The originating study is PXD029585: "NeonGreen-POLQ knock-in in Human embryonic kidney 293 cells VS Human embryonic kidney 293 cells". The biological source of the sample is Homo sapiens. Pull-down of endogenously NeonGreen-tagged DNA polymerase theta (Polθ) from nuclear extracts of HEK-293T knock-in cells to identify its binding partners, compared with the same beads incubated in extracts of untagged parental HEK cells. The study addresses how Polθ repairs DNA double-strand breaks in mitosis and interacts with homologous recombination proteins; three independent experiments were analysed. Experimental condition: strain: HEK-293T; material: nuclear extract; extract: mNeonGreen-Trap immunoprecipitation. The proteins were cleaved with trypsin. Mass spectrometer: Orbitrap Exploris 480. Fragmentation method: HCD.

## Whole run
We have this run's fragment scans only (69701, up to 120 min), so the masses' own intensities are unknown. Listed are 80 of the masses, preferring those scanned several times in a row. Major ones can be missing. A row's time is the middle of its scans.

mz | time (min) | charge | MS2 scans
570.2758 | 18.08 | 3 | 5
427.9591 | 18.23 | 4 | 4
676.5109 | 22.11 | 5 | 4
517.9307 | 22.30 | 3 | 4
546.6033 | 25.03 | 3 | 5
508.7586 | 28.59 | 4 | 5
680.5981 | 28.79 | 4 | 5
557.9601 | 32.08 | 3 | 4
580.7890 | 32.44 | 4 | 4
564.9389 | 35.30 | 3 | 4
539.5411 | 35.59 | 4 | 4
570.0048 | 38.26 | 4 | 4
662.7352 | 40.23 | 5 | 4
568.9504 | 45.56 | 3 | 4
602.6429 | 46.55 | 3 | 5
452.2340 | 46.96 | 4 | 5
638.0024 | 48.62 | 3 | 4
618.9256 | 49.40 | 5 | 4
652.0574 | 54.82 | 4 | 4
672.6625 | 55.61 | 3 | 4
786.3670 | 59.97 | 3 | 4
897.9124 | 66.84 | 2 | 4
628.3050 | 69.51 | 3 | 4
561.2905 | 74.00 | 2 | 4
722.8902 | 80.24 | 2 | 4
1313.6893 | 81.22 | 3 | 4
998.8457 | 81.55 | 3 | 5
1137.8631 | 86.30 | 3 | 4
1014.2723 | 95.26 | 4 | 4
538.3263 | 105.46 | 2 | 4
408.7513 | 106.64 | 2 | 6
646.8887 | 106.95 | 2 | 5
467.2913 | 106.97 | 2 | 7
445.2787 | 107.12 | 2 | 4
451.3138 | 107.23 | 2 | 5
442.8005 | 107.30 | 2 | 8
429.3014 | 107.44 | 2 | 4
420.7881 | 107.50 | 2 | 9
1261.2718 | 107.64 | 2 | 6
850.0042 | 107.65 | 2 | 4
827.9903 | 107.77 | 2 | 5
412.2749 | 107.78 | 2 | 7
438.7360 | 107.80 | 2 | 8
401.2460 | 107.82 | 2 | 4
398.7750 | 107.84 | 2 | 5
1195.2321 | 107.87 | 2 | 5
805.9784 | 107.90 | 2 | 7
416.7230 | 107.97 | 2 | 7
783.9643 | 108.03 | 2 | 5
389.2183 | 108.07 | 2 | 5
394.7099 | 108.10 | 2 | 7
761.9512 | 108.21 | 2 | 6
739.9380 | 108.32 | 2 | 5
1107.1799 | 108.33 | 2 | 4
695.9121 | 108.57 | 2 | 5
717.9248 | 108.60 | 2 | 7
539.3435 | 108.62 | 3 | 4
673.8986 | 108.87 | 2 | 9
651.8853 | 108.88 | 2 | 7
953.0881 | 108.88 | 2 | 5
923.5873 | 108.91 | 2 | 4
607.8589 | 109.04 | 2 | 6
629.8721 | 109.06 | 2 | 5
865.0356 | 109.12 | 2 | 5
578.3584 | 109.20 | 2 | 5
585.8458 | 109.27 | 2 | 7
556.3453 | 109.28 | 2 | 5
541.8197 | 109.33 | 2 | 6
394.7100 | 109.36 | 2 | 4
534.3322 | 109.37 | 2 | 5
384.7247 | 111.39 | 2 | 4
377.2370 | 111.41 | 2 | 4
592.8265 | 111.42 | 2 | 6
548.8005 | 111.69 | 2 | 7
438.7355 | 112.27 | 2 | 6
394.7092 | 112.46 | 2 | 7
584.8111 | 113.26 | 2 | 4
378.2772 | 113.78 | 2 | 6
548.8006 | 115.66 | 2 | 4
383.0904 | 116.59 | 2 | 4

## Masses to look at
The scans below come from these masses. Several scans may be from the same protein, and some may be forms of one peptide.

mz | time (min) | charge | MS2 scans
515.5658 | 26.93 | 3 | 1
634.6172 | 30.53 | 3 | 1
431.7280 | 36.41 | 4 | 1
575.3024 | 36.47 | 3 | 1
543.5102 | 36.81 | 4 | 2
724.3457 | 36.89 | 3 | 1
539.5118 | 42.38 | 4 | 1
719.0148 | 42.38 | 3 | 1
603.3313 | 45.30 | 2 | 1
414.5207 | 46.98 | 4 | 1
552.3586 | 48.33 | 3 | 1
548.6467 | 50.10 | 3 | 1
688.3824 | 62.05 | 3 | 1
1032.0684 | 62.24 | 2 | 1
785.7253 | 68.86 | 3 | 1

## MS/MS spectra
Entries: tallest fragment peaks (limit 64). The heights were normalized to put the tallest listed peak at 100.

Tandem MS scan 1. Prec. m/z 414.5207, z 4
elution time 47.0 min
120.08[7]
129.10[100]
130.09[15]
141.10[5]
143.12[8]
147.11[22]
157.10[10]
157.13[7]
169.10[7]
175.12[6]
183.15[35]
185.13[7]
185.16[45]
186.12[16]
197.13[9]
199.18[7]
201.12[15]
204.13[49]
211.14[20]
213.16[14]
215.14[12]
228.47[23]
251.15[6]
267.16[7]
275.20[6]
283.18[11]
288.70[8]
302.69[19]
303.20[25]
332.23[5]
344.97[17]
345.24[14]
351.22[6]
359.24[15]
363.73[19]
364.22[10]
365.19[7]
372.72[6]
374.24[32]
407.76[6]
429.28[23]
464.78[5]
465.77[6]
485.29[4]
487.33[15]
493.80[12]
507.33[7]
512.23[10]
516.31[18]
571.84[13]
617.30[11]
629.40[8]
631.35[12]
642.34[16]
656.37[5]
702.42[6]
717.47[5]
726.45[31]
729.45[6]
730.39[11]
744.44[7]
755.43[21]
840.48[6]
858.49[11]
ID: unassigned
A peptide near this m/z would explain some peaks: VGVKEELLAVGK [z=3] - y1 147.11, b2 157.10, y2 204.13, y3 303.20, y4 374.24, y5 487.33, b6 642.34, y7 729.45, b7 755.43, y8 858.49

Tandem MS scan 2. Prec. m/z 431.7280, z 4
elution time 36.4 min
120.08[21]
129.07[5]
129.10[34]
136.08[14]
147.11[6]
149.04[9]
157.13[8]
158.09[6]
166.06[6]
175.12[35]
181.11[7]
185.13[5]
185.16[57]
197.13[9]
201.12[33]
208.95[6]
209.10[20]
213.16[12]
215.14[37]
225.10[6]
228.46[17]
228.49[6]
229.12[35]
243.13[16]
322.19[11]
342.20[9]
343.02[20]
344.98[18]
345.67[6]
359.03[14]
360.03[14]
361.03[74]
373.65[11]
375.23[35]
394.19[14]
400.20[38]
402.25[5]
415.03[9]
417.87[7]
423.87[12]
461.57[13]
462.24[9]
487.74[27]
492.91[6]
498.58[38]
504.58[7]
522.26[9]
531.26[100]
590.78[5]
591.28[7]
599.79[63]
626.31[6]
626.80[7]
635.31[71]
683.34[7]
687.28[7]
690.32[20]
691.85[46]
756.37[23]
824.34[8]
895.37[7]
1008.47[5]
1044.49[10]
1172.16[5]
ID: IVELAHSGARPCDISR
Chance of being right: 0.99
Lower-ranked matches: none in contention
Protein: Paired box protein Pax-6 (PAX6, P26367)
Marked peaks:
531.26: y10^2+
635.31: y12^2+
599.79: y11^2+
185.16: a2
691.85: y13^2+
400.20: y11^3+
215.14: internal EL-28
375.23: y3
175.12: y1
229.12: internal VE
201.12: internal IS
487.74: y9^2+
756.37: y14^2+
690.32: y6
209.10: internal AH
243.13: internal EL
461.57: y13^3+
423.87: y12^3+
213.16: b2
322.19: internal LAH
1044.49: y10-17
522.26: y10-18^2+
342.20: b3
626.80: y12-17^2+
181.11: internal AH-28
591.28: y11-17^2+
683.34: y13-17^2+
504.58: y14^3+
345.67: y6^2+
626.31: y12-18^2+
158.09: y1-17
225.10: internal HS
590.78: y11-18^2+
129.07: internal GA

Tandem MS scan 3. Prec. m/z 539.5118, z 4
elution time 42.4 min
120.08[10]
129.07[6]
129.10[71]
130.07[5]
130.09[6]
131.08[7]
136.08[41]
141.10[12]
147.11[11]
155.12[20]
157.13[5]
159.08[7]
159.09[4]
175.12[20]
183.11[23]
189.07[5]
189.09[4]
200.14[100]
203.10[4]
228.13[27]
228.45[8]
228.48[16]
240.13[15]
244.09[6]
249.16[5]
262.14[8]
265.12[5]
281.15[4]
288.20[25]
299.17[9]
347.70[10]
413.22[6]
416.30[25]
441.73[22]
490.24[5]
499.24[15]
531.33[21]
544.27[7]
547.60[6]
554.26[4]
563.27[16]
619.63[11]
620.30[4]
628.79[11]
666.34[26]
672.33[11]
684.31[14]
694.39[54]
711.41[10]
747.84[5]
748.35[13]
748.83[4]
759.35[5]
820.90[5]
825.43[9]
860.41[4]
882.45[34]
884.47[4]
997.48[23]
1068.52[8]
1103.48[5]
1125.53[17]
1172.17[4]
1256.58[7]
ID: NLASEKQQMGADGMYDKLR
Chance of being right: 0.99
Lower-ranked matches: none in contention
Protein: Paired box protein Pax-6 (PAX6, P26367)
Marked peaks:
200.14: a2
694.39: y5
136.08: Imm-Y
882.45: y7
228.13: b2
416.30: y3
288.20: y2
997.48: y8
441.73: y7^2+
531.33: y4
175.12: y1
1125.53: y10
563.27: y10^2+
499.24: y8^2+
684.31: y12-17^2+
748.35: y13-17^2+
619.63: y16^3+
628.79: y11^2+
347.70: y5^2+
299.17: b3
825.43: y6
1068.52: y9
131.08: internal AS-28
1256.58: y11
159.08: internal AS
413.22: y6^2+
129.07: internal GA
547.60: y14^3+
244.09: internal GAD
820.90: y14^2+
490.24: y8-18^2+
189.07: internal MG
747.84: y13-18^2+

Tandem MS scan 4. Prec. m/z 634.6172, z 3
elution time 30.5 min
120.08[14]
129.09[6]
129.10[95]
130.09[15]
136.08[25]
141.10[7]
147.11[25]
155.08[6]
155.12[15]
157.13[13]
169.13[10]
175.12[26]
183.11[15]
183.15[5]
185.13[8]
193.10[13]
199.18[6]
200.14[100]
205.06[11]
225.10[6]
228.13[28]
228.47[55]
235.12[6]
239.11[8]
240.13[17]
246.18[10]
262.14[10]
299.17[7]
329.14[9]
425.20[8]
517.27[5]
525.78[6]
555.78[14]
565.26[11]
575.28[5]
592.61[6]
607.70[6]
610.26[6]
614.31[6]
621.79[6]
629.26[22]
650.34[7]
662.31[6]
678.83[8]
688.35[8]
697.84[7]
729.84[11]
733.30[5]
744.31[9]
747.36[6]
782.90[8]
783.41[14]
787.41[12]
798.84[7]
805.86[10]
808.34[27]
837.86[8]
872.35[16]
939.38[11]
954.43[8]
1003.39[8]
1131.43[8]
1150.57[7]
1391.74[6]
Against scan 3, the neutral mass is about 253.19 Da lighter. The peaks in common include scan 3's b2 and b3. Shifted by that mass: that scan's y7 to 629.26 (y5 here), y10 to 872.35 (y8 here), y11 to 1003.39 (y9 here).
ID: NLASEKQQMGADGM(+15.99)YDK
Chance of being right: 0.99
Lower-ranked matches: none in contention
Protein: Paired box protein Pax-6 (PAX6, P26367)
Marked peaks:
200.14: a2
129.10: y1-18
228.13: b2
808.34: y8-64
136.08: Imm-Y
147.11: y1
629.26: y5
872.35: y8
130.09: y1-17
939.38: y9-64
565.26: y5-64
262.14: y2
805.86: y15-64^2+
837.86: y15^2+
1003.39: y9
425.20: y3
299.17: b3

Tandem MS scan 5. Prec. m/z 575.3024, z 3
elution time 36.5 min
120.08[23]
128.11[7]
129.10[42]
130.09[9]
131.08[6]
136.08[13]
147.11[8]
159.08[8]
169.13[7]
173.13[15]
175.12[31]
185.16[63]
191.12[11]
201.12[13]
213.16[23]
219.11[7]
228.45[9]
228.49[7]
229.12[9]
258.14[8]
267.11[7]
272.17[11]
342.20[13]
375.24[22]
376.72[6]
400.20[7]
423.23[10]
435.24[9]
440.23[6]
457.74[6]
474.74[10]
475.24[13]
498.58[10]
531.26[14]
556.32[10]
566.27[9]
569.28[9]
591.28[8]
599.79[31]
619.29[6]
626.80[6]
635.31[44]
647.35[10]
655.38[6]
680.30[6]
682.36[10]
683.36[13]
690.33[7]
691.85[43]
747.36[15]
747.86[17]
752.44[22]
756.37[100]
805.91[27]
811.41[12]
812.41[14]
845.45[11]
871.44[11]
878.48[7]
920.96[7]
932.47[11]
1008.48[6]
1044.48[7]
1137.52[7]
Same neutral mass as scan 2, at another charge and at about the same time. Recurring here: scan 2's y1, y3, y6, y10^2+, y11^2+, y12^2+, y13^2+ and y14^2+.
ID: IVELAHSGARPCDISR
Chance of being right: 0.99
Lower-ranked matches: none in contention
Protein: Paired box protein Pax-6 (PAX6, P26367)
Marked peaks:
756.37: y14^2+
185.16: a2
635.31: y12^2+
691.85: y13^2+
175.12: y1
599.79: y11^2+
805.91: y15^2+
213.16: b2
375.24: y3
747.86: y14-17^2+
747.36: y14-18^2+
173.13: internal IS-28
531.26: y10^2+
342.20: b3
201.12: internal IS
229.12: internal VE
591.28: y11-17^2+
690.33: y6
1044.48: y10-17
878.48: b9
626.80: y12-17^2+

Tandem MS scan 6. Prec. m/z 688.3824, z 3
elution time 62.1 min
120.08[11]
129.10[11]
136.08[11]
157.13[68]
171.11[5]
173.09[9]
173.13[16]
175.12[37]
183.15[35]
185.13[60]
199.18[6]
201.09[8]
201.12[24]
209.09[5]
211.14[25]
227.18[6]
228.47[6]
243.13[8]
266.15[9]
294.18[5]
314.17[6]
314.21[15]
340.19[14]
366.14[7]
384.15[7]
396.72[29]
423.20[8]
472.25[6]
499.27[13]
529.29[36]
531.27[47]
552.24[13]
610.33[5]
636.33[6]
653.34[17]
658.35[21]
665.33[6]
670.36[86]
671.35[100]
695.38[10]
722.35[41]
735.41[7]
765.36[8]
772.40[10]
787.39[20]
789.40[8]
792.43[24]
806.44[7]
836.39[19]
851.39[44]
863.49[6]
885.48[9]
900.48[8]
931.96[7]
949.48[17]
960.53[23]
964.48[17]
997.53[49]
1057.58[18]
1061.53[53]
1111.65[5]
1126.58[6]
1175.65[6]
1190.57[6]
ID: IGPPAVEAAVTPPAPPQPTPR
Chance of being right: 0.90
Lower-ranked matches: none in contention
Protein: Transcription factor Sp2 (SP2, Q02086)
Marked peaks:
175.12: y1
529.29: y10^2+
396.72: y7^2+
792.43: y7
960.53: y9
1057.58: y10
695.38: y6
806.44: b9
735.41: b8
472.25: y9-17^2+
171.11: b2
Apparently also in the isolation window: ALEPLEGLETM(+15.99)R [z=2] - b2 185.13, b3 314.17, y3 423.20, y4 552.24, y5 665.33, y6 722.35, y7 851.39, y8 964.48, y9 1061.53, y10 1190.57

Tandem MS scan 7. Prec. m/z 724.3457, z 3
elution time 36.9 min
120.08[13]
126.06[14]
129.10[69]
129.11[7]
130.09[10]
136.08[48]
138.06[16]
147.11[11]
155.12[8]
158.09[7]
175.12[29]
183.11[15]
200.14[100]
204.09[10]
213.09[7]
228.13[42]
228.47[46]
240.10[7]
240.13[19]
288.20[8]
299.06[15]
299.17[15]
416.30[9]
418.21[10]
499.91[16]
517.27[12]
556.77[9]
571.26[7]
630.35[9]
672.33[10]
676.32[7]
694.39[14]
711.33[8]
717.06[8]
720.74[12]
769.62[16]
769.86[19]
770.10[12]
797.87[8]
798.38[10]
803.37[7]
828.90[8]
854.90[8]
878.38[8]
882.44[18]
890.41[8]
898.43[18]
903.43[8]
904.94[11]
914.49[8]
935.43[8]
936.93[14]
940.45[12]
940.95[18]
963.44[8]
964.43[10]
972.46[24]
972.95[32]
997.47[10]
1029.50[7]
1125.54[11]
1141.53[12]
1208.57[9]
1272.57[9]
Against scan 3, the neutral mass is about 16.00 Da heavier. Shared peaks include that scan's b3, y1, y2, y3, y5, y7, y8 and y10. Moved by the same mass, divided by the ion's charge: that scan's y11 to 1272.57, y14^2+ to 828.90.
ID: NLASEKQQM(+15.99)GADGMYDKLR
Chance of being right: 0.80
Lower-ranked matches: NLASEKQQMGADGM(+15.99)YDKLR 0.20
The site of the modification is ambiguous.
Protein: Paired box protein Pax-6 (PAX6, P26367)
Marked peaks under the best match:
200.14: a2
136.08: Imm-Y
228.13: b2
175.12: y1
972.46: y17^2+
940.95: y17-64^2+ M+1
882.44: y7
299.17: b3
936.93: y16^2+
694.39: y5
940.45: y17-64^2+
1125.54: y10
997.47: y8
416.30: y3
1208.57: y11-64
1272.57: y11
963.44: y17-18^2+
828.90: y14^2+
878.38: b16^2+
288.20: y2
129.11: Imm-R
158.09: y1-17

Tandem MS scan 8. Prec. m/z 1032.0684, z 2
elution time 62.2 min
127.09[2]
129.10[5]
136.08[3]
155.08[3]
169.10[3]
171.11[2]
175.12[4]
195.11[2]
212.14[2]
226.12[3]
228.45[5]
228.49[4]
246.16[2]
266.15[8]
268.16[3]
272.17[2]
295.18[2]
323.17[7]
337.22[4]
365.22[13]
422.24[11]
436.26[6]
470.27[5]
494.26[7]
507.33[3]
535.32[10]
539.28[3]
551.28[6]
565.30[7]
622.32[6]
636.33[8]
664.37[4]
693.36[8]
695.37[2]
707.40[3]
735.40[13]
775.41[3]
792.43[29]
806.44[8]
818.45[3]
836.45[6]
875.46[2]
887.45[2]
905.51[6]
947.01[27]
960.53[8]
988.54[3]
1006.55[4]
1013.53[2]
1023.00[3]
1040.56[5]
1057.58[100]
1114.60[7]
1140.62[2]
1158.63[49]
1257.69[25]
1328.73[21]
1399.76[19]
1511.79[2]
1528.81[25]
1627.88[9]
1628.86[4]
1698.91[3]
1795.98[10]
Same neutral mass as scan 6, in a different charge state and at about the same time. Shared peaks include that scan's b2, b8, b9, y1, y7, y9 and y10.
ID: IGPPAVEAAVTPPAPPQPTPR
Chance of being right: 0.99
Lower-ranked matches: none in contention
Protein: Transcription factor Sp2 (SP2, Q02086)
Marked peaks:
1057.58: y10
1158.63: y11
792.43: y7
947.01: y19^2+
1528.81: y15
1257.69: y12
1328.73: y13
1399.76: y14
365.22: b4
735.40: b8
1795.98: y18
535.32: b6
1627.88: y16
266.15: internal PPA
960.53: y9
806.44: b9
494.26: internal PPAVE
323.17: internal PPQ
565.30: internal PPAVEA
436.26: b5
905.51: b10
470.27: y4
1040.56: y10-17
664.37: b7
337.22: a4
175.12: y1
1006.55: b11
988.54: b11-18
226.12: internal PQ
507.33: a6
775.41: y7-17
1698.91: y17
539.28: internal PAVEAA
169.10: internal PA
268.16: b3
155.08: internal GP
127.09: internal GP-28
171.11: b2
1511.79: y15-17
1140.62: y11-18
272.17: y2
195.11: internal PP

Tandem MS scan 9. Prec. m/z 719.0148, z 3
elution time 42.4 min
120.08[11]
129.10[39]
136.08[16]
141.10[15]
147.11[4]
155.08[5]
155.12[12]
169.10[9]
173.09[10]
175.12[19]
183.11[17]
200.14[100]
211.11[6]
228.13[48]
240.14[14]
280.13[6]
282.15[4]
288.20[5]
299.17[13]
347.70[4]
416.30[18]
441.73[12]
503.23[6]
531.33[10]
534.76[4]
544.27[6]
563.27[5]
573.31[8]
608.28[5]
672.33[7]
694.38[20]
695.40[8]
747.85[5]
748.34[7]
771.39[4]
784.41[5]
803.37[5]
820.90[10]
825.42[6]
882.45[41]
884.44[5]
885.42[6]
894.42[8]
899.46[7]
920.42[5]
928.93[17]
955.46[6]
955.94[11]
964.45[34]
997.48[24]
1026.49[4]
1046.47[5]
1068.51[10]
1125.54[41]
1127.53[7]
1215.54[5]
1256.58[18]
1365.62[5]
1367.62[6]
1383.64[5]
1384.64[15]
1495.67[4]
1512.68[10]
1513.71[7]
Same neutral mass as scan 3, at another charge and at about the same time. Recurring here: that scan's y7, y7^2+, y8, y9, y10, y10^2+, y11 and y14^2+.
ID: NLASEKQQMGADGMYDKLR
Chance of being right: 0.99
Lower-ranked matches: none in contention
Protein: Paired box protein Pax-6 (PAX6, P26367)
Marked peaks:
200.14: a2
228.13: b2
882.45: y7
1125.54: y10
964.45: y17^2+
997.48: y8
694.38: y5
175.12: y1
1256.58: y11
416.30: y3
928.93: y16^2+
136.08: Imm-Y
1384.64: y12
299.17: b3
441.73: y7^2+
955.94: y17-17^2+
820.90: y14^2+
531.33: y4
1068.51: y9
748.34: y13-17^2+
899.46: b8
211.11: b2-17
885.42: y15^2+
544.27: b10^2+
1367.62: y12-17
288.20: y2
563.27: y10^2+
747.85: y13-18^2+
920.42: y16-17^2+
1495.67: y13-17
282.15: b3-17
347.70: y5^2+
534.76: y9^2+
771.39: b7

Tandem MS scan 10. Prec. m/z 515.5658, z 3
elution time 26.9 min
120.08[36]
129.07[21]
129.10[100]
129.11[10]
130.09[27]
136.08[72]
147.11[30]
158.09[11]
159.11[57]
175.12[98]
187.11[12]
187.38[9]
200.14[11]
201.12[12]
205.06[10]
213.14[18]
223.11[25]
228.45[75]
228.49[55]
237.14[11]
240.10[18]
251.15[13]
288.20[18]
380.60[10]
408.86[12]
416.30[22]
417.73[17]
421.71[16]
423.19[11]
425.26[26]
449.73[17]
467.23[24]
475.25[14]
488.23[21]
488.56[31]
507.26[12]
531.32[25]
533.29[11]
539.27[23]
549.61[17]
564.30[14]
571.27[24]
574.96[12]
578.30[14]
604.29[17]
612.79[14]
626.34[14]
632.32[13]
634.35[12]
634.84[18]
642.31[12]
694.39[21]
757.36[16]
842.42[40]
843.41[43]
Compared with scan 3, this peptide measures about 610.34 Da lighter. Recurring here: scan 3's y1, y2, y3, y4 and y5.
ID: QQM(+15.99)GADGM(+15.99)YDKLR
Chance of being right: 0.99
Lower-ranked matches: none in contention
Protein: Paired box protein Pax-6 (PAX6, P26367)
Marked peaks:
175.12: y1
136.08: Imm-Y
531.32: y4
571.27: y10^2+
539.27: y10-64^2+
416.30: y3
694.39: y5
240.10: b2-17
288.20: y2
449.73: y7^2+
417.73: y7-64^2+
158.09: y1-17
200.14: y3-17^2+
129.11: Imm-R

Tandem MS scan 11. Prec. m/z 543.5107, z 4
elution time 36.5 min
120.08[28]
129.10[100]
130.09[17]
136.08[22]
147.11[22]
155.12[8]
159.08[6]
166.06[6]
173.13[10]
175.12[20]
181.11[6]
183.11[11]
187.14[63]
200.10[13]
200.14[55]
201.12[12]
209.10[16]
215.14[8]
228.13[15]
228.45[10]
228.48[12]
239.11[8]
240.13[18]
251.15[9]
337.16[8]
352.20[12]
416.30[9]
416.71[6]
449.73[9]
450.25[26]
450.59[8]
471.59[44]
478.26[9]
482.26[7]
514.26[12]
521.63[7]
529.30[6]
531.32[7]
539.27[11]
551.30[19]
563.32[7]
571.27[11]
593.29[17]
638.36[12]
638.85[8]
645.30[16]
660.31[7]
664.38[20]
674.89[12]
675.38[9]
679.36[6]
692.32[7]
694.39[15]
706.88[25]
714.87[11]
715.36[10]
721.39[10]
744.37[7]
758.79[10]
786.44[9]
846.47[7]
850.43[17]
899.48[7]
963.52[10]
Against scan 9, this peptide measures about 15.99 Da heavier. Recurring here: scan 9's b2, y1, y3, y4 and y5. Shifted by that mass, divided by the ion's charge: that scan's y7^2+ to 449.73, y10^2+ to 571.27.
ID: NLASEKQQMGADGM(+15.99)YDKLR
Chance of being right: 0.90
Lower-ranked matches: none in contention
Protein: Paired box protein Pax-6 (PAX6, P26367)
Marked peaks:
200.14: a2
136.08: Imm-Y
175.12: y1
694.39: y5
228.13: b2
539.27: y10-64^2+
571.27: y10^2+
416.30: y3
449.73: y7^2+
531.32: y4
Apparently also in the isolation window: TLHAQIIEKDAM(+15.99)IK [z=3] - y1 147.11, b2 215.14, b3 352.20, b5 551.30, y5 593.29, b6 664.38, y6 721.39, y7 850.43, y8 963.52

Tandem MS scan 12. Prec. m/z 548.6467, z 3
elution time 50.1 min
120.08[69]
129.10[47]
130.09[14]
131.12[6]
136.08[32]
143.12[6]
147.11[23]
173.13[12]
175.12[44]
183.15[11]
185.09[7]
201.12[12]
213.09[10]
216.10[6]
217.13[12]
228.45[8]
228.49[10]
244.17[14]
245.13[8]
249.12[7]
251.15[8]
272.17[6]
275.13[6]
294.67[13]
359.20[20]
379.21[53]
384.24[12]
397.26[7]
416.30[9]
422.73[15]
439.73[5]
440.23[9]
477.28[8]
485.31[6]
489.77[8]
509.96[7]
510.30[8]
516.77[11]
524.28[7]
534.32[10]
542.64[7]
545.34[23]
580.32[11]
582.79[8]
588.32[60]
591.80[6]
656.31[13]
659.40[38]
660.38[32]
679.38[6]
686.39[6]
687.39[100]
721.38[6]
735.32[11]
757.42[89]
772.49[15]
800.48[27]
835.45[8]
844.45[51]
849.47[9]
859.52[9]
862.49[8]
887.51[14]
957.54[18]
ID: RVQFGVLSPDELKR
Chance of being right: 0.99
Lower-ranked matches: none in contention
Protein: DNA-directed RNA polymerase II subunit RPB1 (POLR2A, P24928)
Marked peaks:
687.39: b6
757.42: y6
120.08: b2-17^2+
588.32: b5
379.21: y6^2+
844.45: y7
175.12: y1
659.40: a6
800.48: b7
545.34: y4
957.54: y8
772.49: a7
422.73: y7^2+
887.51: b8
294.67: b5^2+
201.12: internal LS
173.13: internal LS-28
384.24: b3
213.09: internal PD
859.52: a8
416.30: y3
542.64: prec-18^3+
185.09: internal SP

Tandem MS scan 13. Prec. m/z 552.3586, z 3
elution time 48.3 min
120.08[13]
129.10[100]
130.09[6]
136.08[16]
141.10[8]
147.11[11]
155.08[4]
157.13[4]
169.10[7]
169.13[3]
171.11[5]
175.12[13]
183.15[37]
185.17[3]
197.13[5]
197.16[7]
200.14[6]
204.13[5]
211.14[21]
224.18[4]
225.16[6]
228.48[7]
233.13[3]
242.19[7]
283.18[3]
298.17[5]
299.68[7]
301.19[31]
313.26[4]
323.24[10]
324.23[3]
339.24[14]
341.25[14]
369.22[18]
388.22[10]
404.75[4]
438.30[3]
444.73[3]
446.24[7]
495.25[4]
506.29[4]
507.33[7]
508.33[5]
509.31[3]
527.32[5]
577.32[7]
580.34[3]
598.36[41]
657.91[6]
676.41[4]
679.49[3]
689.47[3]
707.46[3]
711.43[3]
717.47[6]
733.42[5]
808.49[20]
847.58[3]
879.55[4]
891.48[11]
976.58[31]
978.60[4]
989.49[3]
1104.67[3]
ID: KLVPIKPAPLPLSPGK
Chance of being right: 0.99
Lower-ranked matches: none in contention
Protein: Transcription factor Sp2 (SP2, Q02086)
Marked peaks:
129.10: y1-18
598.36: y6
301.19: y3
976.58: y10
211.14: b4-17^2+
808.49: y8
341.25: b3
339.24: internal PIK
147.11: y1
388.22: y4
323.24: b3-18
141.10: internal PA-28
242.19: b2
507.33: internal PIKPA
169.10: internal PA
299.68: y6^2+
657.91: y13^2+
225.16: b2-17
717.47: b14-18^2+
130.09: y1-17
197.13: internal VP
204.13: y2
298.17: internal PLS
224.18: b2-18
313.26: a3
404.75: y8^2+
155.08: internal PG
1104.67: y11
169.13: internal VP-28
679.49: b6
580.34: y6-18
847.58: b8
711.43: y7
283.18: y3-18
438.30: b4
Apparently also in the isolation window: TPSKIPYSDVNIGTGVAHPPR [z=4] - y1 175.12, y3 369.22, y4 506.29, y5 577.32, y9 891.48, b9 989.49

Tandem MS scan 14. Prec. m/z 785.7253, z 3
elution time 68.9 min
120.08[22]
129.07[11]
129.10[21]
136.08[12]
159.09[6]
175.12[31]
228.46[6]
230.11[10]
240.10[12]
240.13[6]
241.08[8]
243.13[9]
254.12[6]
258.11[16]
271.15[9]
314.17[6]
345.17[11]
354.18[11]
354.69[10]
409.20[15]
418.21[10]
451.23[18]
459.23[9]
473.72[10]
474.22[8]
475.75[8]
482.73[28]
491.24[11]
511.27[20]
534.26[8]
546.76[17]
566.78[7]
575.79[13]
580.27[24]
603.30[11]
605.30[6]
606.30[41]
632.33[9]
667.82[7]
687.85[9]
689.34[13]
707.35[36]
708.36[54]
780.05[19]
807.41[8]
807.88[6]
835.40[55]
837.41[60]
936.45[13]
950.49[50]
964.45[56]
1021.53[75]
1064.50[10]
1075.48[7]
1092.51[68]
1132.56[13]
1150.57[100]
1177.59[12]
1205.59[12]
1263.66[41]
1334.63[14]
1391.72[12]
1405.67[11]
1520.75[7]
ID: NRTSFTQEQIEALEKEFER
Chance of being right: 0.99
Lower-ranked matches: none in contention
Protein: Paired box protein Pax-6 (PAX6, P26367)
Marked peaks:
1150.57: y9
1021.53: y8
1092.51: b9
837.41: y6
964.45: b8
835.40: b7
708.36: y5
950.49: y7
1263.66: y10
606.30: b5
707.35: b6
175.12: y1
482.73: b8^2+
580.27: y4
120.08: Imm-F
511.27: y8^2+
780.05: prec-17^3+
451.23: y3
546.76: b9^2+
258.11: internal QE
409.20: b7-18^2+
1334.63: b11
689.34: b6-18
936.45: a8
575.79: y9^2+
1132.56: y9-18
1205.59: b10
1391.72: y11
240.10: internal QE-18
1177.59: a10
345.17: b6-18^2+
603.30: b10^2+
1405.67: b12
354.18: b6^2+
418.21: b7^2+
1064.50: a9
354.69: y5^2+
473.72: b8-18^2+
230.11: internal TQ
243.13: internal IE
632.33: y10^2+
459.23: b4
271.15: b2
687.85: y11-17^2+
475.75: y7^2+
474.22: b8-17^2+
807.41: a7
667.82: b11^2+
566.78: y9-18^2+
1520.75: y12
1075.48: b9-17
254.12: b2-17
314.17: internal IEA

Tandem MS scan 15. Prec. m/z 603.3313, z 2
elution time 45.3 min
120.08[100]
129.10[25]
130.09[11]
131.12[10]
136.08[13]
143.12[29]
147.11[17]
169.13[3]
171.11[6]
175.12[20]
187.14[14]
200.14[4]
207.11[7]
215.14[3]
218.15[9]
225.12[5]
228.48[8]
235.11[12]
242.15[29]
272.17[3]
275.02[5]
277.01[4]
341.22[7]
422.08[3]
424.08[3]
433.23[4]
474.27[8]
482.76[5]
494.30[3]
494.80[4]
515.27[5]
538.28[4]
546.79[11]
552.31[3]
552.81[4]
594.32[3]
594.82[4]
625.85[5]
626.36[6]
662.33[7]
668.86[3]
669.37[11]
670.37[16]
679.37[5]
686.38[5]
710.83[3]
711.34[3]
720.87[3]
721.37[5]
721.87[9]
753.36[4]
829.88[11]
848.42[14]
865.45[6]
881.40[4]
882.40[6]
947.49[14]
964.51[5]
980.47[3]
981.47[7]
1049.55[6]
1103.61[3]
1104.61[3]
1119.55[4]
ID: IQVWFSNRR
Chance of being right: 0.99
Lower-ranked matches: none in contention
Protein: Paired box protein Pax-6 (PAX6, P26367)
Marked peaks:
120.08: Imm-F
242.15: b2
175.12: y1
848.42: y6-17
947.49: y7-17
235.11: internal FS
546.79: y8^2+
662.33: y5-17
341.22: b3
207.11: internal FS-28
865.45: y6
964.51: y7
482.76: y7^2+
225.12: b2-17
515.27: y4-17
433.23: y6^2+
538.28: y8-17^2+
594.82: prec-17^2+

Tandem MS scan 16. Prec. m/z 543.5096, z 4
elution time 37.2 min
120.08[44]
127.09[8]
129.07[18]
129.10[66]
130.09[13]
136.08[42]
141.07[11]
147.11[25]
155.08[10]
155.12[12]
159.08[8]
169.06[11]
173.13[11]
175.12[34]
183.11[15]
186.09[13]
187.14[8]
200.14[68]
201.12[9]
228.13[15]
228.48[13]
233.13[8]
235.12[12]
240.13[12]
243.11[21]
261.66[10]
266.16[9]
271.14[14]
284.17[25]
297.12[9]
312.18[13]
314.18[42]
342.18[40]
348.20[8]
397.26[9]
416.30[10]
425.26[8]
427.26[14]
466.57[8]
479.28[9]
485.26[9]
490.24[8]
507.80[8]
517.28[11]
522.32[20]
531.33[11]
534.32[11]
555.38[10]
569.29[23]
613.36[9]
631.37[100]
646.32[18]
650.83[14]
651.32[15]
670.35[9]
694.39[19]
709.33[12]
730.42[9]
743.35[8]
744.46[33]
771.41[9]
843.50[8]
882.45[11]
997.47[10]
The same precursor as scan 11. A modification may sit on another residue here, which would move the fragments between the two sites. Recurring here: that scan's b2, y1, y3, y4 and y5.
ID: NLASEKQQM(+15.99)GADGMYDKLR
Chance of being right: 0.90
Lower-ranked matches: none in contention
Protein: Paired box protein Pax-6 (PAX6, P26367)
Marked peaks:
200.14: a2
136.08: Imm-Y
175.12: y1
694.39: y5
228.13: b2
531.33: y4
882.45: y7
997.47: y8
416.30: y3
771.41: b7
490.24: y8-18^2+

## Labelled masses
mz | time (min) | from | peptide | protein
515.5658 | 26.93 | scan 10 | QQM(+15.99)GADGM(+15.99)YDKLR | PAX6
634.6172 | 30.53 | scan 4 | NLASEKQQMGADGM(+15.99)YDK | PAX6
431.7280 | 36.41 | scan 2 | IVELAHSGARPCDISR | PAX6
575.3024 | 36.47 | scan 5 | IVELAHSGARPCDISR | PAX6
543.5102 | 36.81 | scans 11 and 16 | NLASEKQQMGADGM(+15.99)YDKLR | PAX6
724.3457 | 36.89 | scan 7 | NLASEKQQM(+15.99)GADGMYDKLR (site uncertain) | PAX6
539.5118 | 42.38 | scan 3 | NLASEKQQMGADGMYDKLR | PAX6
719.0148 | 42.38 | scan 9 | NLASEKQQMGADGMYDKLR | PAX6
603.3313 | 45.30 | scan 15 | IQVWFSNRR | PAX6
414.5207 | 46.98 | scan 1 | unassigned | -
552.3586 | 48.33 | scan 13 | KLVPIKPAPLPLSPGK | SP2
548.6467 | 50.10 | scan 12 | RVQFGVLSPDELKR | POLR2A
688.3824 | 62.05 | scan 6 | IGPPAVEAAVTPPAPPQPTPR | SP2
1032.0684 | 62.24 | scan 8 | IGPPAVEAAVTPPAPPQPTPR | SP2
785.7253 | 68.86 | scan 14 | NRTSFTQEQIEALEKEFER | PAX6

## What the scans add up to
- Scans 2, 3, 4, 5, 7, 9, 10, 11, 14, 15 and 16: 6 peptides of Paired box protein Pax-6 (PAX6, P26367). These scans cover residues 29-44, 129-147, 213-231 and 254-262 of its 422 residues.
- Scans 6, 8 and 13: 2 peptides of Transcription factor Sp2 (SP2, Q02086). These scans cover residues 45-81 of its 613 residues.